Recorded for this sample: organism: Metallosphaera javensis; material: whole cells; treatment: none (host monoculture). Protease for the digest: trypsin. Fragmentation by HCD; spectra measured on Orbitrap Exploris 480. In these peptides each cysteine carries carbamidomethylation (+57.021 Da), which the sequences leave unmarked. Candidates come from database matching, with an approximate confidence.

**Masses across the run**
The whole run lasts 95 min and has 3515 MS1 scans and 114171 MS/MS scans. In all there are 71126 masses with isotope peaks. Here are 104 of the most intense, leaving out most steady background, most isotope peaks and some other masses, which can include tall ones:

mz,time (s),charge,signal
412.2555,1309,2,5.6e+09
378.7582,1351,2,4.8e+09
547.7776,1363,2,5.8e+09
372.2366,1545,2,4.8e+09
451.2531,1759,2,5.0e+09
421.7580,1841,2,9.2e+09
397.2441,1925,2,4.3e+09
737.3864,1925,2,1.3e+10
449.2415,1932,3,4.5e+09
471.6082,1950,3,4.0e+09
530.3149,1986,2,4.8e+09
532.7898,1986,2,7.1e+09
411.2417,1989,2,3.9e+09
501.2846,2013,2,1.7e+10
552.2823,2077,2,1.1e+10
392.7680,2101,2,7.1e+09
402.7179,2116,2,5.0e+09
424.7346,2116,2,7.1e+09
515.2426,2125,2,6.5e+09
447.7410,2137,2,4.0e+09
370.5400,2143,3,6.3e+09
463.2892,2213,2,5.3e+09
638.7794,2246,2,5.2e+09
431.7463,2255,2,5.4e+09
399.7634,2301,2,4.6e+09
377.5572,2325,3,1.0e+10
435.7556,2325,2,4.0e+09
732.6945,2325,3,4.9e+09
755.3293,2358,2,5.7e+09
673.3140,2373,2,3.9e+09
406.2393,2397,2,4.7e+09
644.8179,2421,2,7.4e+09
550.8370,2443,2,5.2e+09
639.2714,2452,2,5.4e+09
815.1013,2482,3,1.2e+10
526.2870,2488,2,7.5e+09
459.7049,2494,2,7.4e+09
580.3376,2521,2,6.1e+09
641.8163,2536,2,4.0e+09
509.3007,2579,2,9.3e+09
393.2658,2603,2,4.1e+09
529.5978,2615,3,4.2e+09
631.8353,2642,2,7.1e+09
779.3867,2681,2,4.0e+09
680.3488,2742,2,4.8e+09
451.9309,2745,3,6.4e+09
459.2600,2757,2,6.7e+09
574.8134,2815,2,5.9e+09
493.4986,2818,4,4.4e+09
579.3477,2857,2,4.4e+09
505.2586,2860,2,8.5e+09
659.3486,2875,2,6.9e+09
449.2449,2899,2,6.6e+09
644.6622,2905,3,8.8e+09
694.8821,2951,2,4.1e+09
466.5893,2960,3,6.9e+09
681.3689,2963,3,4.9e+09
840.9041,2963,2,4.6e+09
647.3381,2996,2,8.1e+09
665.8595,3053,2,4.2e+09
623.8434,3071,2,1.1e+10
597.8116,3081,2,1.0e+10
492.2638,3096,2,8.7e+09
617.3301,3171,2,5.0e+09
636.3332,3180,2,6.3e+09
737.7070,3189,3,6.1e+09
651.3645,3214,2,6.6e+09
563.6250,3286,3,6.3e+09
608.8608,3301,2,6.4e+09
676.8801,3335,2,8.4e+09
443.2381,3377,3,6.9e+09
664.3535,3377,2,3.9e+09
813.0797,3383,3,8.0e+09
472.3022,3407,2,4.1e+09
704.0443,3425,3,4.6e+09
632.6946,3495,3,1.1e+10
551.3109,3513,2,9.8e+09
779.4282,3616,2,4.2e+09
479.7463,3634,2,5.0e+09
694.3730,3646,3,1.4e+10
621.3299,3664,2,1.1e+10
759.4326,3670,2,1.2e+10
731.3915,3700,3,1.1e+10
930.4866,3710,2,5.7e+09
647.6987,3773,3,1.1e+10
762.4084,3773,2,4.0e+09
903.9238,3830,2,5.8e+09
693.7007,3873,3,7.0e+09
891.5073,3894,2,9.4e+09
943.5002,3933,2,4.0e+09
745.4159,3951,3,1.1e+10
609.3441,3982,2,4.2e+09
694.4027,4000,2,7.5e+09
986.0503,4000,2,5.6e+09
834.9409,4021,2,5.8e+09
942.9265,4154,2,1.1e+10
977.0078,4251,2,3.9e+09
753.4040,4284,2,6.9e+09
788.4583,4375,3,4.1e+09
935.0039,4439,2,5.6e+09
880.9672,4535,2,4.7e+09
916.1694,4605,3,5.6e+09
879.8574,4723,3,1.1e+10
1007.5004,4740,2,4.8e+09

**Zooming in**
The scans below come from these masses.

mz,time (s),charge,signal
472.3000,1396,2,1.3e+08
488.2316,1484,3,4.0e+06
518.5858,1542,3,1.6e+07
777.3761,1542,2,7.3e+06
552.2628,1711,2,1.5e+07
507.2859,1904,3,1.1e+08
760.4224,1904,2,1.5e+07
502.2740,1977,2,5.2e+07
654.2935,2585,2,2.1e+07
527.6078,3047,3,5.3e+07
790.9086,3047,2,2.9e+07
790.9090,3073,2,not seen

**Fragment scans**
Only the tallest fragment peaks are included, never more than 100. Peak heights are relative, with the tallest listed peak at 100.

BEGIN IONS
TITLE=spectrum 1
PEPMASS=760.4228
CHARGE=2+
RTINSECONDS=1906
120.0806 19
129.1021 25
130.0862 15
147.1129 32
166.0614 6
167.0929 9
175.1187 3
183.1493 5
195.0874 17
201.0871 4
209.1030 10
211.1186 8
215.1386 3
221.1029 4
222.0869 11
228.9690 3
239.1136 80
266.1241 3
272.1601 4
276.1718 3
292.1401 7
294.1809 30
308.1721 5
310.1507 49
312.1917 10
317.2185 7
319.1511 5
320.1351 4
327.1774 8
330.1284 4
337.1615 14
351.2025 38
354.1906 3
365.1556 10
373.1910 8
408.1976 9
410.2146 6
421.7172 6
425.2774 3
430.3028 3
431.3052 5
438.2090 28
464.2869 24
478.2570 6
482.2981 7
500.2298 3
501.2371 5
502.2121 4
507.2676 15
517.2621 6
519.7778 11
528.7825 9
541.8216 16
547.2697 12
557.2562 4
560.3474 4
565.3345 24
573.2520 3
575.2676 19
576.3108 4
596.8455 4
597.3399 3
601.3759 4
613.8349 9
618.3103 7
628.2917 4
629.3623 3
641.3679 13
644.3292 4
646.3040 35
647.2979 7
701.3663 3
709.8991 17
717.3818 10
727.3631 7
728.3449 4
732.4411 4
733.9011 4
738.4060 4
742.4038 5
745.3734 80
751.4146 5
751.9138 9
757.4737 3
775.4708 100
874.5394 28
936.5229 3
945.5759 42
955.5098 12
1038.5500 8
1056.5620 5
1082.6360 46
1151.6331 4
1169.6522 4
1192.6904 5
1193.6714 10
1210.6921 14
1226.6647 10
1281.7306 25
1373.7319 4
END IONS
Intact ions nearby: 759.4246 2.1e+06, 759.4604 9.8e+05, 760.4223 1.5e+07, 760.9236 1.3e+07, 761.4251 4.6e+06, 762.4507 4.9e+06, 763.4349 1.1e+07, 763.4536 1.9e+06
Leading candidate: THAQHAVPITLGFK (confidence 99%)
Peak assignments: [(775.4708, "y7"), (745.3734, "b7"), (239.1136, "b2"), (310.1507, "b3"), (1082.6360, "y10"), (945.5759, "y9"), (351.2025, "y3"), (646.3040, "b6"), (147.1129, "y1"), (294.1809, "y2"), (438.2090, "b4"), (874.5394, "y8"), (129.1021, "y1-H2O"), (1281.7306, "y12"), (565.3345, "y5"), (464.2869, "y4"), (120.0806, "imm. F"), (575.2676, "b5"), (709.8991, "y13++"), (541.8216, "y10++"), (130.0862, "y1-NH3"), (337.1615, "int. HAQ"), (1210.6921, "y11"), (641.3679, "y12++"), (547.2697, "a5"), (955.5098, "b9"), (519.7778, "b10-H2O++"), (312.1917, "int. PIT"), (1193.6714, "y11-NH3"), (717.3818, "a7"), (1226.6647, "b12"), (209.1030, "int. HA"), (751.9138, "precursor-NH3++"), (613.8349, "b12++"), (408.1976, "int. AQHA"), (528.7825, "b10++"), (1038.5500, "b10-H2O"), (211.1186, "a2"), (373.1910, "b7++"), (482.2981, "int. PITLG"), (618.3103, "a6"), (292.1401, "b3-H2O"), (727.3631, "b7-H2O"), (410.2146, "a4"), (478.2570, "b9++"), (421.7172, "b8++"), (308.1721, "int. HAV"), (751.4146, "precursor-H2O++"), (1056.5620, "b10"), (1192.6904, "y11-H2O"), (728.3449, "b7-NH3"), (1169.6522, "b11"), (221.1029, "b2-H2O"), (596.8455, "y11-H2O++"), (628.2917, "b6-H2O"), (1373.7319, "b13"), (272.1601, "int. TLG"), (1151.6331, "b11-H2O"), (557.2562, "b5-H2O"), (266.1241, "int. QH"), (425.2774, "int. PITL"), (629.3623, "int. PITLGF"), (215.1386, "int. IT"), (597.3399, "y11-NH3++"), (276.1718, "y2-H2O")]

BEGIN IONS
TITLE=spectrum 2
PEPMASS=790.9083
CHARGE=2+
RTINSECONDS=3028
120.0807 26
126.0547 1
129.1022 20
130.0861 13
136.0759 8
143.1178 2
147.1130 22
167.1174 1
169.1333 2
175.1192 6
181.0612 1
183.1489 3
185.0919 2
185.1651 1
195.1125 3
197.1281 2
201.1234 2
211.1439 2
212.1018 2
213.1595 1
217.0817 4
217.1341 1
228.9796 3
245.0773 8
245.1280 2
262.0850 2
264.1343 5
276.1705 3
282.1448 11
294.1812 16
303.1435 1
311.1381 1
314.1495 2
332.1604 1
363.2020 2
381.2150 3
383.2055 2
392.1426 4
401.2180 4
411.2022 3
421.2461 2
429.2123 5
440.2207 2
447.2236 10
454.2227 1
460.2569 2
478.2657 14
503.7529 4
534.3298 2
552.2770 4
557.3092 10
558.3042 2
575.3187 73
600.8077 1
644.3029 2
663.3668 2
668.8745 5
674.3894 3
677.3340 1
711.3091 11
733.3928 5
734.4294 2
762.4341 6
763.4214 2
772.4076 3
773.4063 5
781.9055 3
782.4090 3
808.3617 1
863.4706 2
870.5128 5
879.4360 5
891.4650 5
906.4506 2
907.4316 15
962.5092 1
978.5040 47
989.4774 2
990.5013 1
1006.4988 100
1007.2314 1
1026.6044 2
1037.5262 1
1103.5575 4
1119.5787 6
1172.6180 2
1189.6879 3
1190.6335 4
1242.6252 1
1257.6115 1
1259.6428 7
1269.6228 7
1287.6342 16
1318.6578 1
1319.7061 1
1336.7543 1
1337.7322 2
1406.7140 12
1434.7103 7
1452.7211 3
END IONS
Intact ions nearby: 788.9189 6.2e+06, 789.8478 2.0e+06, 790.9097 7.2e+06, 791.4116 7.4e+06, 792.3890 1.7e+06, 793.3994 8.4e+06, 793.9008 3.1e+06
Leading candidate: DEFYRPVVPPSFK (confidence 99%)
Peak assignments: [(1006.4988, "b8"), (575.3187, "y5"), (978.5040, "a8"), (120.0807, "imm. F"), (147.1130, "y1"), (129.1022, "y1-H2O"), (294.1812, "y2"), (1287.6342, "b11"), (907.4316, "b7"), (478.2657, "y4"), (130.0861, "y1-NH3"), (1406.7140, "a12"), (282.1448, "int. PPS"), (711.3091, "b5"), (557.3092, "y5-H2O"), (245.0773, "b2"), (136.0759, "imm. Y"), (1434.7103, "b12"), (1259.6428, "a11"), (1269.6228, "b11-H2O"), (668.8745, "y11++"), (429.2123, "int. PPSF"), (264.1343, "int. PPS-H2O"), (879.4360, "a7"), (733.3928, "y12++"), (870.5128, "y8"), (503.7529, "b8++"), (217.0817, "a2"), (552.2770, "b9++"), (392.1426, "b3"), (1103.5575, "b9"), (195.1125, "int. PP"), (782.4090, "precursor-NH3++"), (381.2150, "y3"), (781.9055, "precursor-H2O++"), (1189.6879, "y10"), (674.3894, "y6"), (276.1705, "y2-H2O"), (185.0919, "int. PS"), (197.1281, "int. PV"), (1026.6044, "y9"), (989.4774, "b8-NH3"), (169.1333, "int. PV-CO"), (460.2569, "y4-H2O"), (314.1495, "int. PSF-H2O"), (363.2020, "y3-H2O"), (1336.7543, "y11"), (332.1604, "int. PSF"), (1319.7061, "y11-NH3"), (600.8077, "b10++"), (454.2227, "b7++"), (808.3617, "b6"), (167.1174, "int. PP-CO"), (311.1381, "int. FY")]

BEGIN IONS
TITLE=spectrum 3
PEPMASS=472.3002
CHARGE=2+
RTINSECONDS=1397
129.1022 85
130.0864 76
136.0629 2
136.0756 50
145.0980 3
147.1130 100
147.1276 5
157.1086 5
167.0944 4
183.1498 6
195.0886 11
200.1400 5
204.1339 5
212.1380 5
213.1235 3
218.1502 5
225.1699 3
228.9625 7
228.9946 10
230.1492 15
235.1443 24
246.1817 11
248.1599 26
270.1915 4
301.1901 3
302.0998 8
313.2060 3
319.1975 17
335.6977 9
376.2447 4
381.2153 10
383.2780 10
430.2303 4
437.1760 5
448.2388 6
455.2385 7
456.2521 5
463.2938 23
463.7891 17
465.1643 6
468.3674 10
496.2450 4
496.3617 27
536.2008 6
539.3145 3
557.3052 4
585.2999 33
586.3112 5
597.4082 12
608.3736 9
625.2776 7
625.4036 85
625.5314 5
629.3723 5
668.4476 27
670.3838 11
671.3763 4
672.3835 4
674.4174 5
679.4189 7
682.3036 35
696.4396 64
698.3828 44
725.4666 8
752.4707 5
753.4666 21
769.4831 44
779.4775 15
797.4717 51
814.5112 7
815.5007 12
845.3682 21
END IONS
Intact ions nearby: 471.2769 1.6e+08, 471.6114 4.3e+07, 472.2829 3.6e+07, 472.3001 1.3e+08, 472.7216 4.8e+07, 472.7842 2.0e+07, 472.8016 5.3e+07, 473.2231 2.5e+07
Leading candidate: RILIEATK (confidence 99%)
Peak assignments: [(147.1130, "y1"), (129.1022, "y1-H2O"), (625.4036, "b5"), (130.0864, "y1-NH3"), (696.4396, "b6"), (769.4831, "y7-H2O"), (668.4476, "a6"), (496.3617, "b4"), (248.1599, "y2"), (463.2938, "precursor-H2O++"), (463.7891, "precursor-NH3++"), (319.1975, "y3"), (230.1492, "y2-H2O"), (779.4775, "b7-H2O"), (597.4082, "a5"), (383.2780, "b3"), (468.3674, "a4"), (608.3736, "b5-NH3"), (679.4189, "b6-NH3"), (448.2388, "y4"), (674.4174, "y6"), (270.1915, "b2"), (430.2303, "y4-H2O"), (301.1901, "y3-H2O"), (313.2060, "b5++")]

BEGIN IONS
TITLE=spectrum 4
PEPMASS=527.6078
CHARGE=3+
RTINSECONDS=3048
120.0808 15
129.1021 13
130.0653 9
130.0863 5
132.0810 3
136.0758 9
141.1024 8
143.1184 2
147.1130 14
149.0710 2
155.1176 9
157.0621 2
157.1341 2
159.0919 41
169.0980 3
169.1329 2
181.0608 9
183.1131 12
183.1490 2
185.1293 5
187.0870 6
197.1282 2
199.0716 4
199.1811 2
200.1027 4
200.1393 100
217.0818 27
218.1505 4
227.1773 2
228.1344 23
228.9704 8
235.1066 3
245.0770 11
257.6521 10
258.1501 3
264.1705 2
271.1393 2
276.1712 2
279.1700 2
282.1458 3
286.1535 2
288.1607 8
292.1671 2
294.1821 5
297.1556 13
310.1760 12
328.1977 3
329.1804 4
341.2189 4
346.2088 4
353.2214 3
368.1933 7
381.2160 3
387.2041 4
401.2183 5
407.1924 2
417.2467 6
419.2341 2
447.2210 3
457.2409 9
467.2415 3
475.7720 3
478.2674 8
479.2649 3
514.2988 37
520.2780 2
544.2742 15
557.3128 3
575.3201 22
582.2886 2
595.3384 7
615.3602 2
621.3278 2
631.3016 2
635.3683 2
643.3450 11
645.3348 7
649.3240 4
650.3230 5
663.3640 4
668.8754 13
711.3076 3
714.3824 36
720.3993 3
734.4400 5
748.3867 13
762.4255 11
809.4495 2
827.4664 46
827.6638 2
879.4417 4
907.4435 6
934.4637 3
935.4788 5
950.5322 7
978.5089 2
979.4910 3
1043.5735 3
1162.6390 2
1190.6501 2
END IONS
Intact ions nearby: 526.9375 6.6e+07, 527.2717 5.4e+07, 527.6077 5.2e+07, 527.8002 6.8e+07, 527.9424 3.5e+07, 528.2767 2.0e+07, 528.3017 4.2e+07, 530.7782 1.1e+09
The same neutral mass as scan 2, at another charge and at about the same time. Shared peaks include that scan's b2, b5, y1, y2, y3, y4, y5 and y11++.
Leading candidate: DEFYRPVVPPSFK (confidence 99%)
Peak assignments: [(217.0818, "a2"), (575.3201, "y5"), (120.0808, "imm. F"), (147.1130, "y1"), (129.1021, "y1-H2O"), (668.8754, "y11++"), (245.0770, "b2"), (136.0758, "imm. Y"), (478.2674, "y4"), (288.1607, "y5++"), (595.3384, "y10++"), (130.0863, "y1-NH3"), (294.1821, "y2"), (282.1458, "int. PPS"), (711.3076, "b5"), (467.2415, "int. FYR"), (381.2160, "y3"), (557.3128, "y5-H2O"), (276.1712, "y2-H2O")]
Apparently also in the isolation window: KYDLEVWMPAQAK (3+, m/z 526.94): y2 218.1505, b2 292.1671, y3 346.2088, b3 407.1924, y4 417.2467, y5 514.2988, b4 520.2780, b5 649.3240, b6 748.3867, b7 934.4637

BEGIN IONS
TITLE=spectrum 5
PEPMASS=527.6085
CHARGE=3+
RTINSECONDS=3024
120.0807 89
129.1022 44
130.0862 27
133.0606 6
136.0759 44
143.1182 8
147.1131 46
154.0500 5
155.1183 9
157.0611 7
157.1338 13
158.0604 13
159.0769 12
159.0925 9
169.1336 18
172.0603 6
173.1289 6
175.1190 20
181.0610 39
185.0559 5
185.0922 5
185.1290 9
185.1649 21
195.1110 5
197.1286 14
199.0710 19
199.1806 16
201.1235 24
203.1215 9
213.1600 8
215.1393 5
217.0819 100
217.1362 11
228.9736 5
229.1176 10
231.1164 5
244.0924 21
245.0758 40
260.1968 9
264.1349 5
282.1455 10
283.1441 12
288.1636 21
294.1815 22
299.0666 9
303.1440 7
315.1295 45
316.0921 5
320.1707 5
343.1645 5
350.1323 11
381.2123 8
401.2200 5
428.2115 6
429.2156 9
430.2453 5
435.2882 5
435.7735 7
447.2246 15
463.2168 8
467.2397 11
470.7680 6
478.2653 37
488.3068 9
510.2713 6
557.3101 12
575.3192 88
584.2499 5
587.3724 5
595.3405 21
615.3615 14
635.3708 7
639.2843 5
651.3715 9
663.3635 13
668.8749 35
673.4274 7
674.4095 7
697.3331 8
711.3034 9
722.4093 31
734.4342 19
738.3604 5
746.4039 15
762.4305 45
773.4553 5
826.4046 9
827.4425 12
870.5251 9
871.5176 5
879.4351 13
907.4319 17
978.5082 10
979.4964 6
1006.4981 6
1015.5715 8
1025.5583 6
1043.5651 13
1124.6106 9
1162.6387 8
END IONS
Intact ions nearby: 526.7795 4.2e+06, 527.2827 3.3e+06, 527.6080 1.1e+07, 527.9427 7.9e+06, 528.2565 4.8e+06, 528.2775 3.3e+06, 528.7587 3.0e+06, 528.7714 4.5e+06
Same neutral mass as scan 2, in a different charge state and at about the same time. The peaks in common include scan 2's b7, b8, y1, y2, y3, y4, y5 and y11++.
Leading candidate: DEFYRPVVPPSFK (confidence 99%)
Peak assignments: [(217.0819, "a2"), (120.0807, "imm. F"), (575.3192, "y5"), (147.1131, "y1"), (129.1022, "y1-H2O"), (136.0759, "imm. Y"), (245.0758, "b2"), (478.2653, "y4"), (668.8749, "y11++"), (130.0862, "y1-NH3"), (294.1815, "y2"), (288.1636, "y5++"), (595.3405, "y10++"), (169.1336, "int. PV-CO"), (907.4319, "b7"), (197.1286, "int. PV"), (879.4351, "a7"), (557.3101, "y5-H2O"), (467.2397, "int. FYR"), (978.5082, "a8"), (282.1455, "int. PPS"), (429.2156, "int. PPSF"), (711.3034, "b5"), (381.2123, "y3"), (1006.4981, "b8"), (264.1349, "int. PPS-H2O"), (773.4553, "y7"), (320.1707, "int. YR"), (185.0922, "int. PS"), (195.1110, "int. PP")]

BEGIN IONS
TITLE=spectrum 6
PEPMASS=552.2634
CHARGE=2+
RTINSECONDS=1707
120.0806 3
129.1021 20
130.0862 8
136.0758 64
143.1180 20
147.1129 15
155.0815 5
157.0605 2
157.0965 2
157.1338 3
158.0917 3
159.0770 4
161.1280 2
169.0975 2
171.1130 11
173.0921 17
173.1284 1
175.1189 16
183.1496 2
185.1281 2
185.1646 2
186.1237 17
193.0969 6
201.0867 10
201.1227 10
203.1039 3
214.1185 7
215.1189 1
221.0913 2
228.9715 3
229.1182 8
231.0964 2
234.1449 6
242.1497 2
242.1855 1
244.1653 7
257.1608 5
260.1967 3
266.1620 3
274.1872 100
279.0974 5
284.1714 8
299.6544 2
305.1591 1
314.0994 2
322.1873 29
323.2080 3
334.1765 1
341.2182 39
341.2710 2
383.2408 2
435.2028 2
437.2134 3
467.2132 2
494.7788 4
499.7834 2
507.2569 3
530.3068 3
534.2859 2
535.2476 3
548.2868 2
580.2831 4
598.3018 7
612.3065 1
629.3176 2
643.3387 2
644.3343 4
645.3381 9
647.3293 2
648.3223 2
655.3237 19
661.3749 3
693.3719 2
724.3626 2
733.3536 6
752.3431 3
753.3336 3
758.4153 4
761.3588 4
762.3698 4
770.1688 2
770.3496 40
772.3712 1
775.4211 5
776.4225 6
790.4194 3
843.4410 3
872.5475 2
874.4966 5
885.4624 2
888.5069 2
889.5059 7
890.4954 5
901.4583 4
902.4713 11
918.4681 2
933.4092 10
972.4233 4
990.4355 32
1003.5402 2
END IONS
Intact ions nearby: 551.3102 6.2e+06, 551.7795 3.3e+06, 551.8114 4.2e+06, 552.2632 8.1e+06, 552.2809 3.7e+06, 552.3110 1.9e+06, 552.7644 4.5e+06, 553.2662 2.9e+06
Leading candidate: IGYN[Deamidated]GPCPPK (confidence 99%)
Peak assignments: [(136.0758, "imm. Y"), (770.3496, "y7"), (341.2182, "y3"), (990.4355, "y9"), (129.1021, "y1-H2O"), (143.1180, "a2"), (655.3237, "y6"), (147.1129, "y1"), (171.1130, "b2"), (933.4092, "y8"), (130.0862, "y1-NH3"), (244.1653, "y2"), (598.3018, "y5"), (323.2080, "y3-H2O"), (299.6544, "y5++"), (467.2132, "y8++"), (334.1765, "b3")]

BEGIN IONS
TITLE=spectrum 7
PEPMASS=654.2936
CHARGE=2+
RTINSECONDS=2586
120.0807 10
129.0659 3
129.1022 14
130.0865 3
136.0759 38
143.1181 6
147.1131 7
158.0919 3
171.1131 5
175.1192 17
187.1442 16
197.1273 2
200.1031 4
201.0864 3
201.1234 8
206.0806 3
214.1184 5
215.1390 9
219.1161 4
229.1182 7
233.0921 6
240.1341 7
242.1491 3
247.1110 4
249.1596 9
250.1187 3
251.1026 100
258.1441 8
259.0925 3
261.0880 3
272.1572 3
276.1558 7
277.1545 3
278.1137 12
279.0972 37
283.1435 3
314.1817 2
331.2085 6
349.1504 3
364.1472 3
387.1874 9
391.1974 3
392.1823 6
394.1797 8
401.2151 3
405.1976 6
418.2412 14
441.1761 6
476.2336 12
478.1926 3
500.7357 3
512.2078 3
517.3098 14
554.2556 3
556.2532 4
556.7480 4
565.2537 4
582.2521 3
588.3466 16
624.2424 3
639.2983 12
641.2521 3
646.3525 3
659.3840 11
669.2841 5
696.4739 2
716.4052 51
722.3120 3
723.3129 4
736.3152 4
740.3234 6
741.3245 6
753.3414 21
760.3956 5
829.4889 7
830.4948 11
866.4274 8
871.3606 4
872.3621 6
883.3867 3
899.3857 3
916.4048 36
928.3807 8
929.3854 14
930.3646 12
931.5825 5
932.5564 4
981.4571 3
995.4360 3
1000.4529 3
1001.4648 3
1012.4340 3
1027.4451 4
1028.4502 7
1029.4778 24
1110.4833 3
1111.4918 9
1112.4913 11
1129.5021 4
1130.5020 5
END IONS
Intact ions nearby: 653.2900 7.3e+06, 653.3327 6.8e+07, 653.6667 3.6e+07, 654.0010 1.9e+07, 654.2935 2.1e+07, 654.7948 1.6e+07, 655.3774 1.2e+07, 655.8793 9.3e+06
Leading candidate: DYLYNYAEEK (confidence 99%)
Peak assignments: [(251.1026, "a2"), (136.0759, "imm. Y"), (279.0972, "b2"), (916.4048, "y7"), (1029.4778, "y8"), (753.3414, "y6"), (129.1022, "y1-H2O"), (639.2983, "y5"), (476.2336, "y4"), (387.1874, "y3-H2O"), (258.1441, "y2-H2O"), (276.1558, "y2"), (147.1131, "y1"), (405.1976, "y3"), (441.1761, "int. YNY"), (392.1823, "b3"), (669.2841, "b5"), (736.3152, "y6-NH3"), (130.0865, "y1-NH3"), (391.1974, "int. LYN"), (349.1504, "int. NYA"), (478.1926, "int. NYAE"), (261.0880, "b2-H2O"), (899.3857, "y7-NH3"), (364.1472, "int. YAE")]
Apparently also in the isolation window: VESEHSAMGVTLGAAVSGVR (3+, m/z 653.00): y1 175.1192, b2 229.1182, y3 331.2085, y4 418.2412, y5 517.3098, b5 582.2521, y6 588.3466, y7 659.3840, y8 716.4052, b7 740.3234, y9 829.4889, b8 871.3606, b9 928.3807, b10 1027.4451

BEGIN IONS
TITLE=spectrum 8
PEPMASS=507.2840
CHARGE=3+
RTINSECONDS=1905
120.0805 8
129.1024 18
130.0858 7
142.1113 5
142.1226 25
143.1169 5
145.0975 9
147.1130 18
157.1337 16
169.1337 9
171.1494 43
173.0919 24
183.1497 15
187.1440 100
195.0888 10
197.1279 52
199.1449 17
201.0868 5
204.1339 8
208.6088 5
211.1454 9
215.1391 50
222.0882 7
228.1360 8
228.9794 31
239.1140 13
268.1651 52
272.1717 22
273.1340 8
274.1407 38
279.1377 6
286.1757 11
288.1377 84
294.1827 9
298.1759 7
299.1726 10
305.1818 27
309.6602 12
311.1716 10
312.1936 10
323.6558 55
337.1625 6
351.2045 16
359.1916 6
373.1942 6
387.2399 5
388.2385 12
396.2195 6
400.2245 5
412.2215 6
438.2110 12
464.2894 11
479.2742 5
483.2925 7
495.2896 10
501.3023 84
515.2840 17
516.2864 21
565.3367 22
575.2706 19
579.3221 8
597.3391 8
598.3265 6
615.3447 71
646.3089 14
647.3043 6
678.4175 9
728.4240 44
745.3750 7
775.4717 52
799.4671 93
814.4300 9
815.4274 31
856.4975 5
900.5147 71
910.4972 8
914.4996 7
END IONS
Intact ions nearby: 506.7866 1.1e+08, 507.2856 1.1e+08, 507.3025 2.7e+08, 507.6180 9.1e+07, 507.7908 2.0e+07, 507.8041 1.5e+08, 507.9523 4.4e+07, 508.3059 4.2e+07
The same neutral mass as scan 1, in a different charge state and at about the same time. The peaks in common include that scan's b7, b7++, y1, y2, y3, y4, y5 and y7.
Leading candidate: THAQHAVPITLGFK (confidence 99%)
Peak assignments: [(288.1377, "b5++"), (323.6558, "b6++"), (268.1651, "int. AVP"), (775.4717, "y7"), (565.3367, "y5"), (575.2706, "b5"), (147.1130, "y1"), (129.1024, "y1-H2O"), (351.2045, "y3"), (646.3089, "b6"), (239.1140, "b2"), (438.2110, "b4"), (388.2385, "y7++"), (464.2894, "y4"), (312.1936, "int. PIT"), (294.1827, "y2"), (678.4175, "y6"), (120.0805, "imm. F"), (597.3391, "y11-NH3++"), (745.3750, "b7"), (130.0858, "y1-NH3"), (373.1942, "b7++"), (337.1625, "int. HAQ"), (279.1377, "b5-H2O++")]

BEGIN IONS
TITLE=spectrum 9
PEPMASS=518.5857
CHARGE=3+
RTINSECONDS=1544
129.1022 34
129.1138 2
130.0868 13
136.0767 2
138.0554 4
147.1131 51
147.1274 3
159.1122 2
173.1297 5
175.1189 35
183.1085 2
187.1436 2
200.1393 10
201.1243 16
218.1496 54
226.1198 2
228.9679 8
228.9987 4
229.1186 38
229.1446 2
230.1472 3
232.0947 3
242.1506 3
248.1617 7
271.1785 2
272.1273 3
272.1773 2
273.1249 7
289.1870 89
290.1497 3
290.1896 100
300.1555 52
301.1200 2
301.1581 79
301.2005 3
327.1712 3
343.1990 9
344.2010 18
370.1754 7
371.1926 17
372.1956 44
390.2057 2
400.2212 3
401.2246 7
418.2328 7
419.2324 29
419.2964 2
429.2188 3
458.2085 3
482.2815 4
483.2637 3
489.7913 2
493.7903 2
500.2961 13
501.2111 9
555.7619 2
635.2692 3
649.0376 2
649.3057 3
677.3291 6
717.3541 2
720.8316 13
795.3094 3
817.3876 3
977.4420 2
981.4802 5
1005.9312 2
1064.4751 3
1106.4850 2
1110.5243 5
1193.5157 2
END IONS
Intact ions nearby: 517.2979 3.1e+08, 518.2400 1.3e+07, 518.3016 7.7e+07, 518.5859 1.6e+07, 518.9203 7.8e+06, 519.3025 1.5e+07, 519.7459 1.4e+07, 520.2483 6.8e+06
Leading candidate: ISGSVEGERFDETK (confidence 90%)
Peak assignments: [(147.1131, "y1"), (129.1022, "y1-H2O"), (201.1243, "b2"), (720.8316, "y13++"), (130.0868, "y1-NH3"), (248.1617, "y2"), (677.3291, "y12++"), (981.4802, "y8"), (173.1297, "a2"), (1110.5243, "y9"), (327.1712, "b4-H2O"), (230.1472, "a3"), (129.1138, "imm. R"), (555.7619, "y9++")]

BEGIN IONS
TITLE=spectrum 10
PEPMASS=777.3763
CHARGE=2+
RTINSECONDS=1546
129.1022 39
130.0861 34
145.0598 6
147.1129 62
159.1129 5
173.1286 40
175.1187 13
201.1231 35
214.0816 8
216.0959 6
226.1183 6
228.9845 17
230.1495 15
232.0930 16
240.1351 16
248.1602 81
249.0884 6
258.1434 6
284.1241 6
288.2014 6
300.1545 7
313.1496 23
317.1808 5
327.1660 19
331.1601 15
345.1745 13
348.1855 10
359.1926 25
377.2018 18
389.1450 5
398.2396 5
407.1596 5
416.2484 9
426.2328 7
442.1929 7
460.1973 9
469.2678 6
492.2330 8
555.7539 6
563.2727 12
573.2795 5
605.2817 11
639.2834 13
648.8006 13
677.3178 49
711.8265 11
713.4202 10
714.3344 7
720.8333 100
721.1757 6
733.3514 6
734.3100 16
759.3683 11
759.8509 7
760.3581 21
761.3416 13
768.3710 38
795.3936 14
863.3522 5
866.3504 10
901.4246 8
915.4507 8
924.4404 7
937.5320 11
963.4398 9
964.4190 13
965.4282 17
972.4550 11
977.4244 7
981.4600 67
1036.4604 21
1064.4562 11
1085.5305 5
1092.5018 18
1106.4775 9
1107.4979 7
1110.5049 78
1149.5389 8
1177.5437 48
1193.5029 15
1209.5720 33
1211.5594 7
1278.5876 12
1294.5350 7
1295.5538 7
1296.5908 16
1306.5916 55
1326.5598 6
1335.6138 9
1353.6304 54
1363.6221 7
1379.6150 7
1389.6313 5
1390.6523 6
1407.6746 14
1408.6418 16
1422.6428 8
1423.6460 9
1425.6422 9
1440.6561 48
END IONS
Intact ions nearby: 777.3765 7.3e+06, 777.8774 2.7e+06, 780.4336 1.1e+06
The same neutral mass as scan 9, in a different charge state and at about the same time. Recurring here: that scan's b2, y1, y2, y8, y9, y9++, y12++ and y13++.
Leading candidate: ISGSVEGERFDETK (confidence 99%)
Peak assignments: [(720.8333, "y13++"), (248.1602, "y2"), (1110.5049, "y9"), (981.4600, "y8"), (147.1129, "y1"), (1306.5916, "b12"), (1353.6304, "y12"), (677.3178, "y12++"), (1177.5437, "b11"), (1440.6561, "y13"), (173.1286, "a2"), (129.1022, "y1-H2O"), (768.3710, "precursor-H2O++"), (201.1231, "b2"), (130.0861, "y1-NH3"), (1209.5720, "y10"), (359.1926, "y3-H2O"), (327.1660, "b4-H2O"), (1092.5018, "y9-H2O"), (377.2018, "y3"), (1296.5908, "y11"), (240.1351, "b3-H2O"), (232.0930, "int. SGS"), (230.1495, "a3"), (331.1601, "int. SGSV"), (795.3936, "y6"), (345.1745, "b4"), (648.8006, "y11++"), (964.4190, "y8-NH3"), (1278.5876, "y11-H2O"), (605.2817, "y10++"), (711.8265, "y13-H2O++"), (963.4398, "y8-H2O"), (1335.6138, "y12-H2O"), (1423.6460, "y13-NH3"), (492.2330, "y4"), (214.0816, "int. SGS-H2O"), (915.4507, "b9"), (1422.6428, "y13-H2O"), (924.4404, "y7"), (426.2328, "b5-H2O"), (258.1434, "b3"), (555.7539, "y9++"), (145.0598, "int. SG"), (317.1808, "a4"), (1389.6313, "b13-H2O"), (573.2795, "b6")]

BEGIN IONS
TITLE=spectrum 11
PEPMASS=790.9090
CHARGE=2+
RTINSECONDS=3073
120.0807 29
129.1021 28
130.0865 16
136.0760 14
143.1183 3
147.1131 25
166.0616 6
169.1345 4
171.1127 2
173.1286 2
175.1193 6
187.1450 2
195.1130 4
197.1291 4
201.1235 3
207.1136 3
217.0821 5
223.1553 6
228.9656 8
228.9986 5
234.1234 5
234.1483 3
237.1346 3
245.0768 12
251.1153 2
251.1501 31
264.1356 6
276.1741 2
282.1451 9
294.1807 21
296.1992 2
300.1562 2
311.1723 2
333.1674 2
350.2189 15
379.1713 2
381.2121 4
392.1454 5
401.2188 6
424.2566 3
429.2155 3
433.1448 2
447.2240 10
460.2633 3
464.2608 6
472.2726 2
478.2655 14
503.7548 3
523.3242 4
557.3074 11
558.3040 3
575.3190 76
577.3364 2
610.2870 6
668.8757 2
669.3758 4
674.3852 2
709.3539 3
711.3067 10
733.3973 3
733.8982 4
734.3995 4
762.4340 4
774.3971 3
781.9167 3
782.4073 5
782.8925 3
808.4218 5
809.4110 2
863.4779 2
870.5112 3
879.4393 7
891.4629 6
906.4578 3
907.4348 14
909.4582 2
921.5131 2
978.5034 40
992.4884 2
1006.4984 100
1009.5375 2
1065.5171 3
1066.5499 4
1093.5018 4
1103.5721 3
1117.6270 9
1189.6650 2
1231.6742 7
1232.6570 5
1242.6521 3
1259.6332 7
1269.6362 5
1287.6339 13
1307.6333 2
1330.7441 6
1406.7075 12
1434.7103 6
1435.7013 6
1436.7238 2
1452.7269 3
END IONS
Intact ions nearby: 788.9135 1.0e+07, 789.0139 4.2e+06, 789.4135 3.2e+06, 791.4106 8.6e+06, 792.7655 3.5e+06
The same neutral mass as scan 5, in a different charge state. The peaks in common include that scan's b7, b8, y1, y2, y3, y4, y5 and y11++.
Leading candidate: DEFYRPVVPPSFK (confidence 99%)
Peak assignments: [(1006.4984, "b8"), (575.3190, "y5"), (978.5034, "a8"), (120.0807, "imm. F"), (129.1021, "y1-H2O"), (147.1131, "y1"), (294.1807, "y2"), (130.0865, "y1-NH3"), (907.4348, "b7"), (136.0760, "imm. Y"), (478.2655, "y4"), (1287.6339, "b11"), (1406.7075, "a12"), (245.0768, "b2"), (557.3074, "y5-H2O"), (711.3067, "b5"), (282.1451, "int. PPS"), (879.4393, "a7"), (264.1356, "int. PPS-H2O"), (1435.7013, "b12 isotope"), (1434.7103, "b12"), (217.0821, "a2"), (1269.6362, "b11-H2O"), (392.1454, "b3"), (782.4073, "precursor-NH3++"), (381.2121, "y3"), (734.3995, "y12++ 2nd isotope"), (733.8982, "y12++ isotope"), (169.1345, "int. PV-CO"), (197.1291, "int. PV"), (195.1130, "int. PP"), (503.7548, "b8++"), (709.3539, "b12-NH3++"), (733.3973, "y12++"), (781.9167, "precursor-H2O++"), (460.2633, "y4-H2O"), (429.2155, "int. PPSF"), (870.5112, "y8"), (1189.6650, "y10"), (577.3364, "int. PVVPPS"), (668.8757, "y11++"), (674.3852, "y6"), (296.1992, "int. PVV")]

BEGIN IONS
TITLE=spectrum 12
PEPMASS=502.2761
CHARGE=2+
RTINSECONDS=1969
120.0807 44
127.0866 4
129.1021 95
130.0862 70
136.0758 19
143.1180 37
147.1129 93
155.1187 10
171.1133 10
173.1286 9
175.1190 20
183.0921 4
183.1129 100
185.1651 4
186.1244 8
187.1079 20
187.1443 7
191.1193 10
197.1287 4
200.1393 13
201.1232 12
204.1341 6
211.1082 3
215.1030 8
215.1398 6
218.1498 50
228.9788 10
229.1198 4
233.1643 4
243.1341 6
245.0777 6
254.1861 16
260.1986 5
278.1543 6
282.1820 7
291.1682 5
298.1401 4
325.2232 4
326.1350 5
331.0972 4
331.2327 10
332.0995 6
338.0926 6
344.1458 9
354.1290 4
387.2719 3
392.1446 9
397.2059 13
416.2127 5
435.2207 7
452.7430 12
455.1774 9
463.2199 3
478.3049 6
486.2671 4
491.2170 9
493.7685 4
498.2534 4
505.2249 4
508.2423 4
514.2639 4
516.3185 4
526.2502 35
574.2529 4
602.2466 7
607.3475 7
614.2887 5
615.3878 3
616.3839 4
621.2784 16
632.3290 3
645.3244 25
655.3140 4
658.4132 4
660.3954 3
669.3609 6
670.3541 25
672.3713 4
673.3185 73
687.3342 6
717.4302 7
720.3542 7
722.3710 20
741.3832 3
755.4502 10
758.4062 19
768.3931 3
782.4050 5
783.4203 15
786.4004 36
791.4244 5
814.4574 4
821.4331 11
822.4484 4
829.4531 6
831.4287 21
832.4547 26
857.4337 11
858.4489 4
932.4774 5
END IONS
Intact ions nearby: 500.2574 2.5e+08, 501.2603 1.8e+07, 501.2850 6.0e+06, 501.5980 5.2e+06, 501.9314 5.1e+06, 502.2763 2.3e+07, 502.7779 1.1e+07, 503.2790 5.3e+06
Leading candidate: no reliable match

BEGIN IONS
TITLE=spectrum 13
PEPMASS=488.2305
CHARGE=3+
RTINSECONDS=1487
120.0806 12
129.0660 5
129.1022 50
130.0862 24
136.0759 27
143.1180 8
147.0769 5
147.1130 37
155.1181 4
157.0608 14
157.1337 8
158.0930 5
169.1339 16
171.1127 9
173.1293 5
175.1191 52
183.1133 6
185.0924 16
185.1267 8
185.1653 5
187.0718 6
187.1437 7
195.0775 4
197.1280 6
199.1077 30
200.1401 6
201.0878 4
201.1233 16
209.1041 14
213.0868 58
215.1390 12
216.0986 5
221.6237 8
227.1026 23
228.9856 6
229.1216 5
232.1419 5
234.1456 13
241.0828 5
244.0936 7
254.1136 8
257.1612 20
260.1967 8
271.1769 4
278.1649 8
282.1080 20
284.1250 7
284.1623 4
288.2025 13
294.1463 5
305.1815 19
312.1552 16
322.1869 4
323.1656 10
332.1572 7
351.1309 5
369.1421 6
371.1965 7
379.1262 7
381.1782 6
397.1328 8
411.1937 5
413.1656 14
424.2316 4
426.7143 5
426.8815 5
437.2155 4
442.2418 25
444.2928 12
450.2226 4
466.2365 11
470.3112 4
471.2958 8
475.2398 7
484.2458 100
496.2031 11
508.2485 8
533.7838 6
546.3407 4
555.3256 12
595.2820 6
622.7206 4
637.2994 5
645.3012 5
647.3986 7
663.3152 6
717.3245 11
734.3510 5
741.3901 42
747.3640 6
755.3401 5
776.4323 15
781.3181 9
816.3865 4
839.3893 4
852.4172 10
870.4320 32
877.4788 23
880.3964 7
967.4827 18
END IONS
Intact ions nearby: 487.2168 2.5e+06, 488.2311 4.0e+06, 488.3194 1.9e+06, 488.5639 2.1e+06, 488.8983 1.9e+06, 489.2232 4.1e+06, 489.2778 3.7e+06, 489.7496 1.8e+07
Leading candidate: unknown

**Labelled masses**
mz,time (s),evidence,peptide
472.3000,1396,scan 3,RILIEATK
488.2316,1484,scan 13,unknown
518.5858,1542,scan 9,ISGSVEGERFDETK
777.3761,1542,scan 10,ISGSVEGERFDETK
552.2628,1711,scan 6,IGYN[Deamidated]GPCPPK
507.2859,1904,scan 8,THAQHAVPITLGFK
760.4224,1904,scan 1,THAQHAVPITLGFK
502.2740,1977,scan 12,unknown
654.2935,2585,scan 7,DYLYNYAEEK
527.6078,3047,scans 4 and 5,DEFYRPVVPPSFK
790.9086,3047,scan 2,DEFYRPVVPPSFK
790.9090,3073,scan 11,DEFYRPVVPPSFK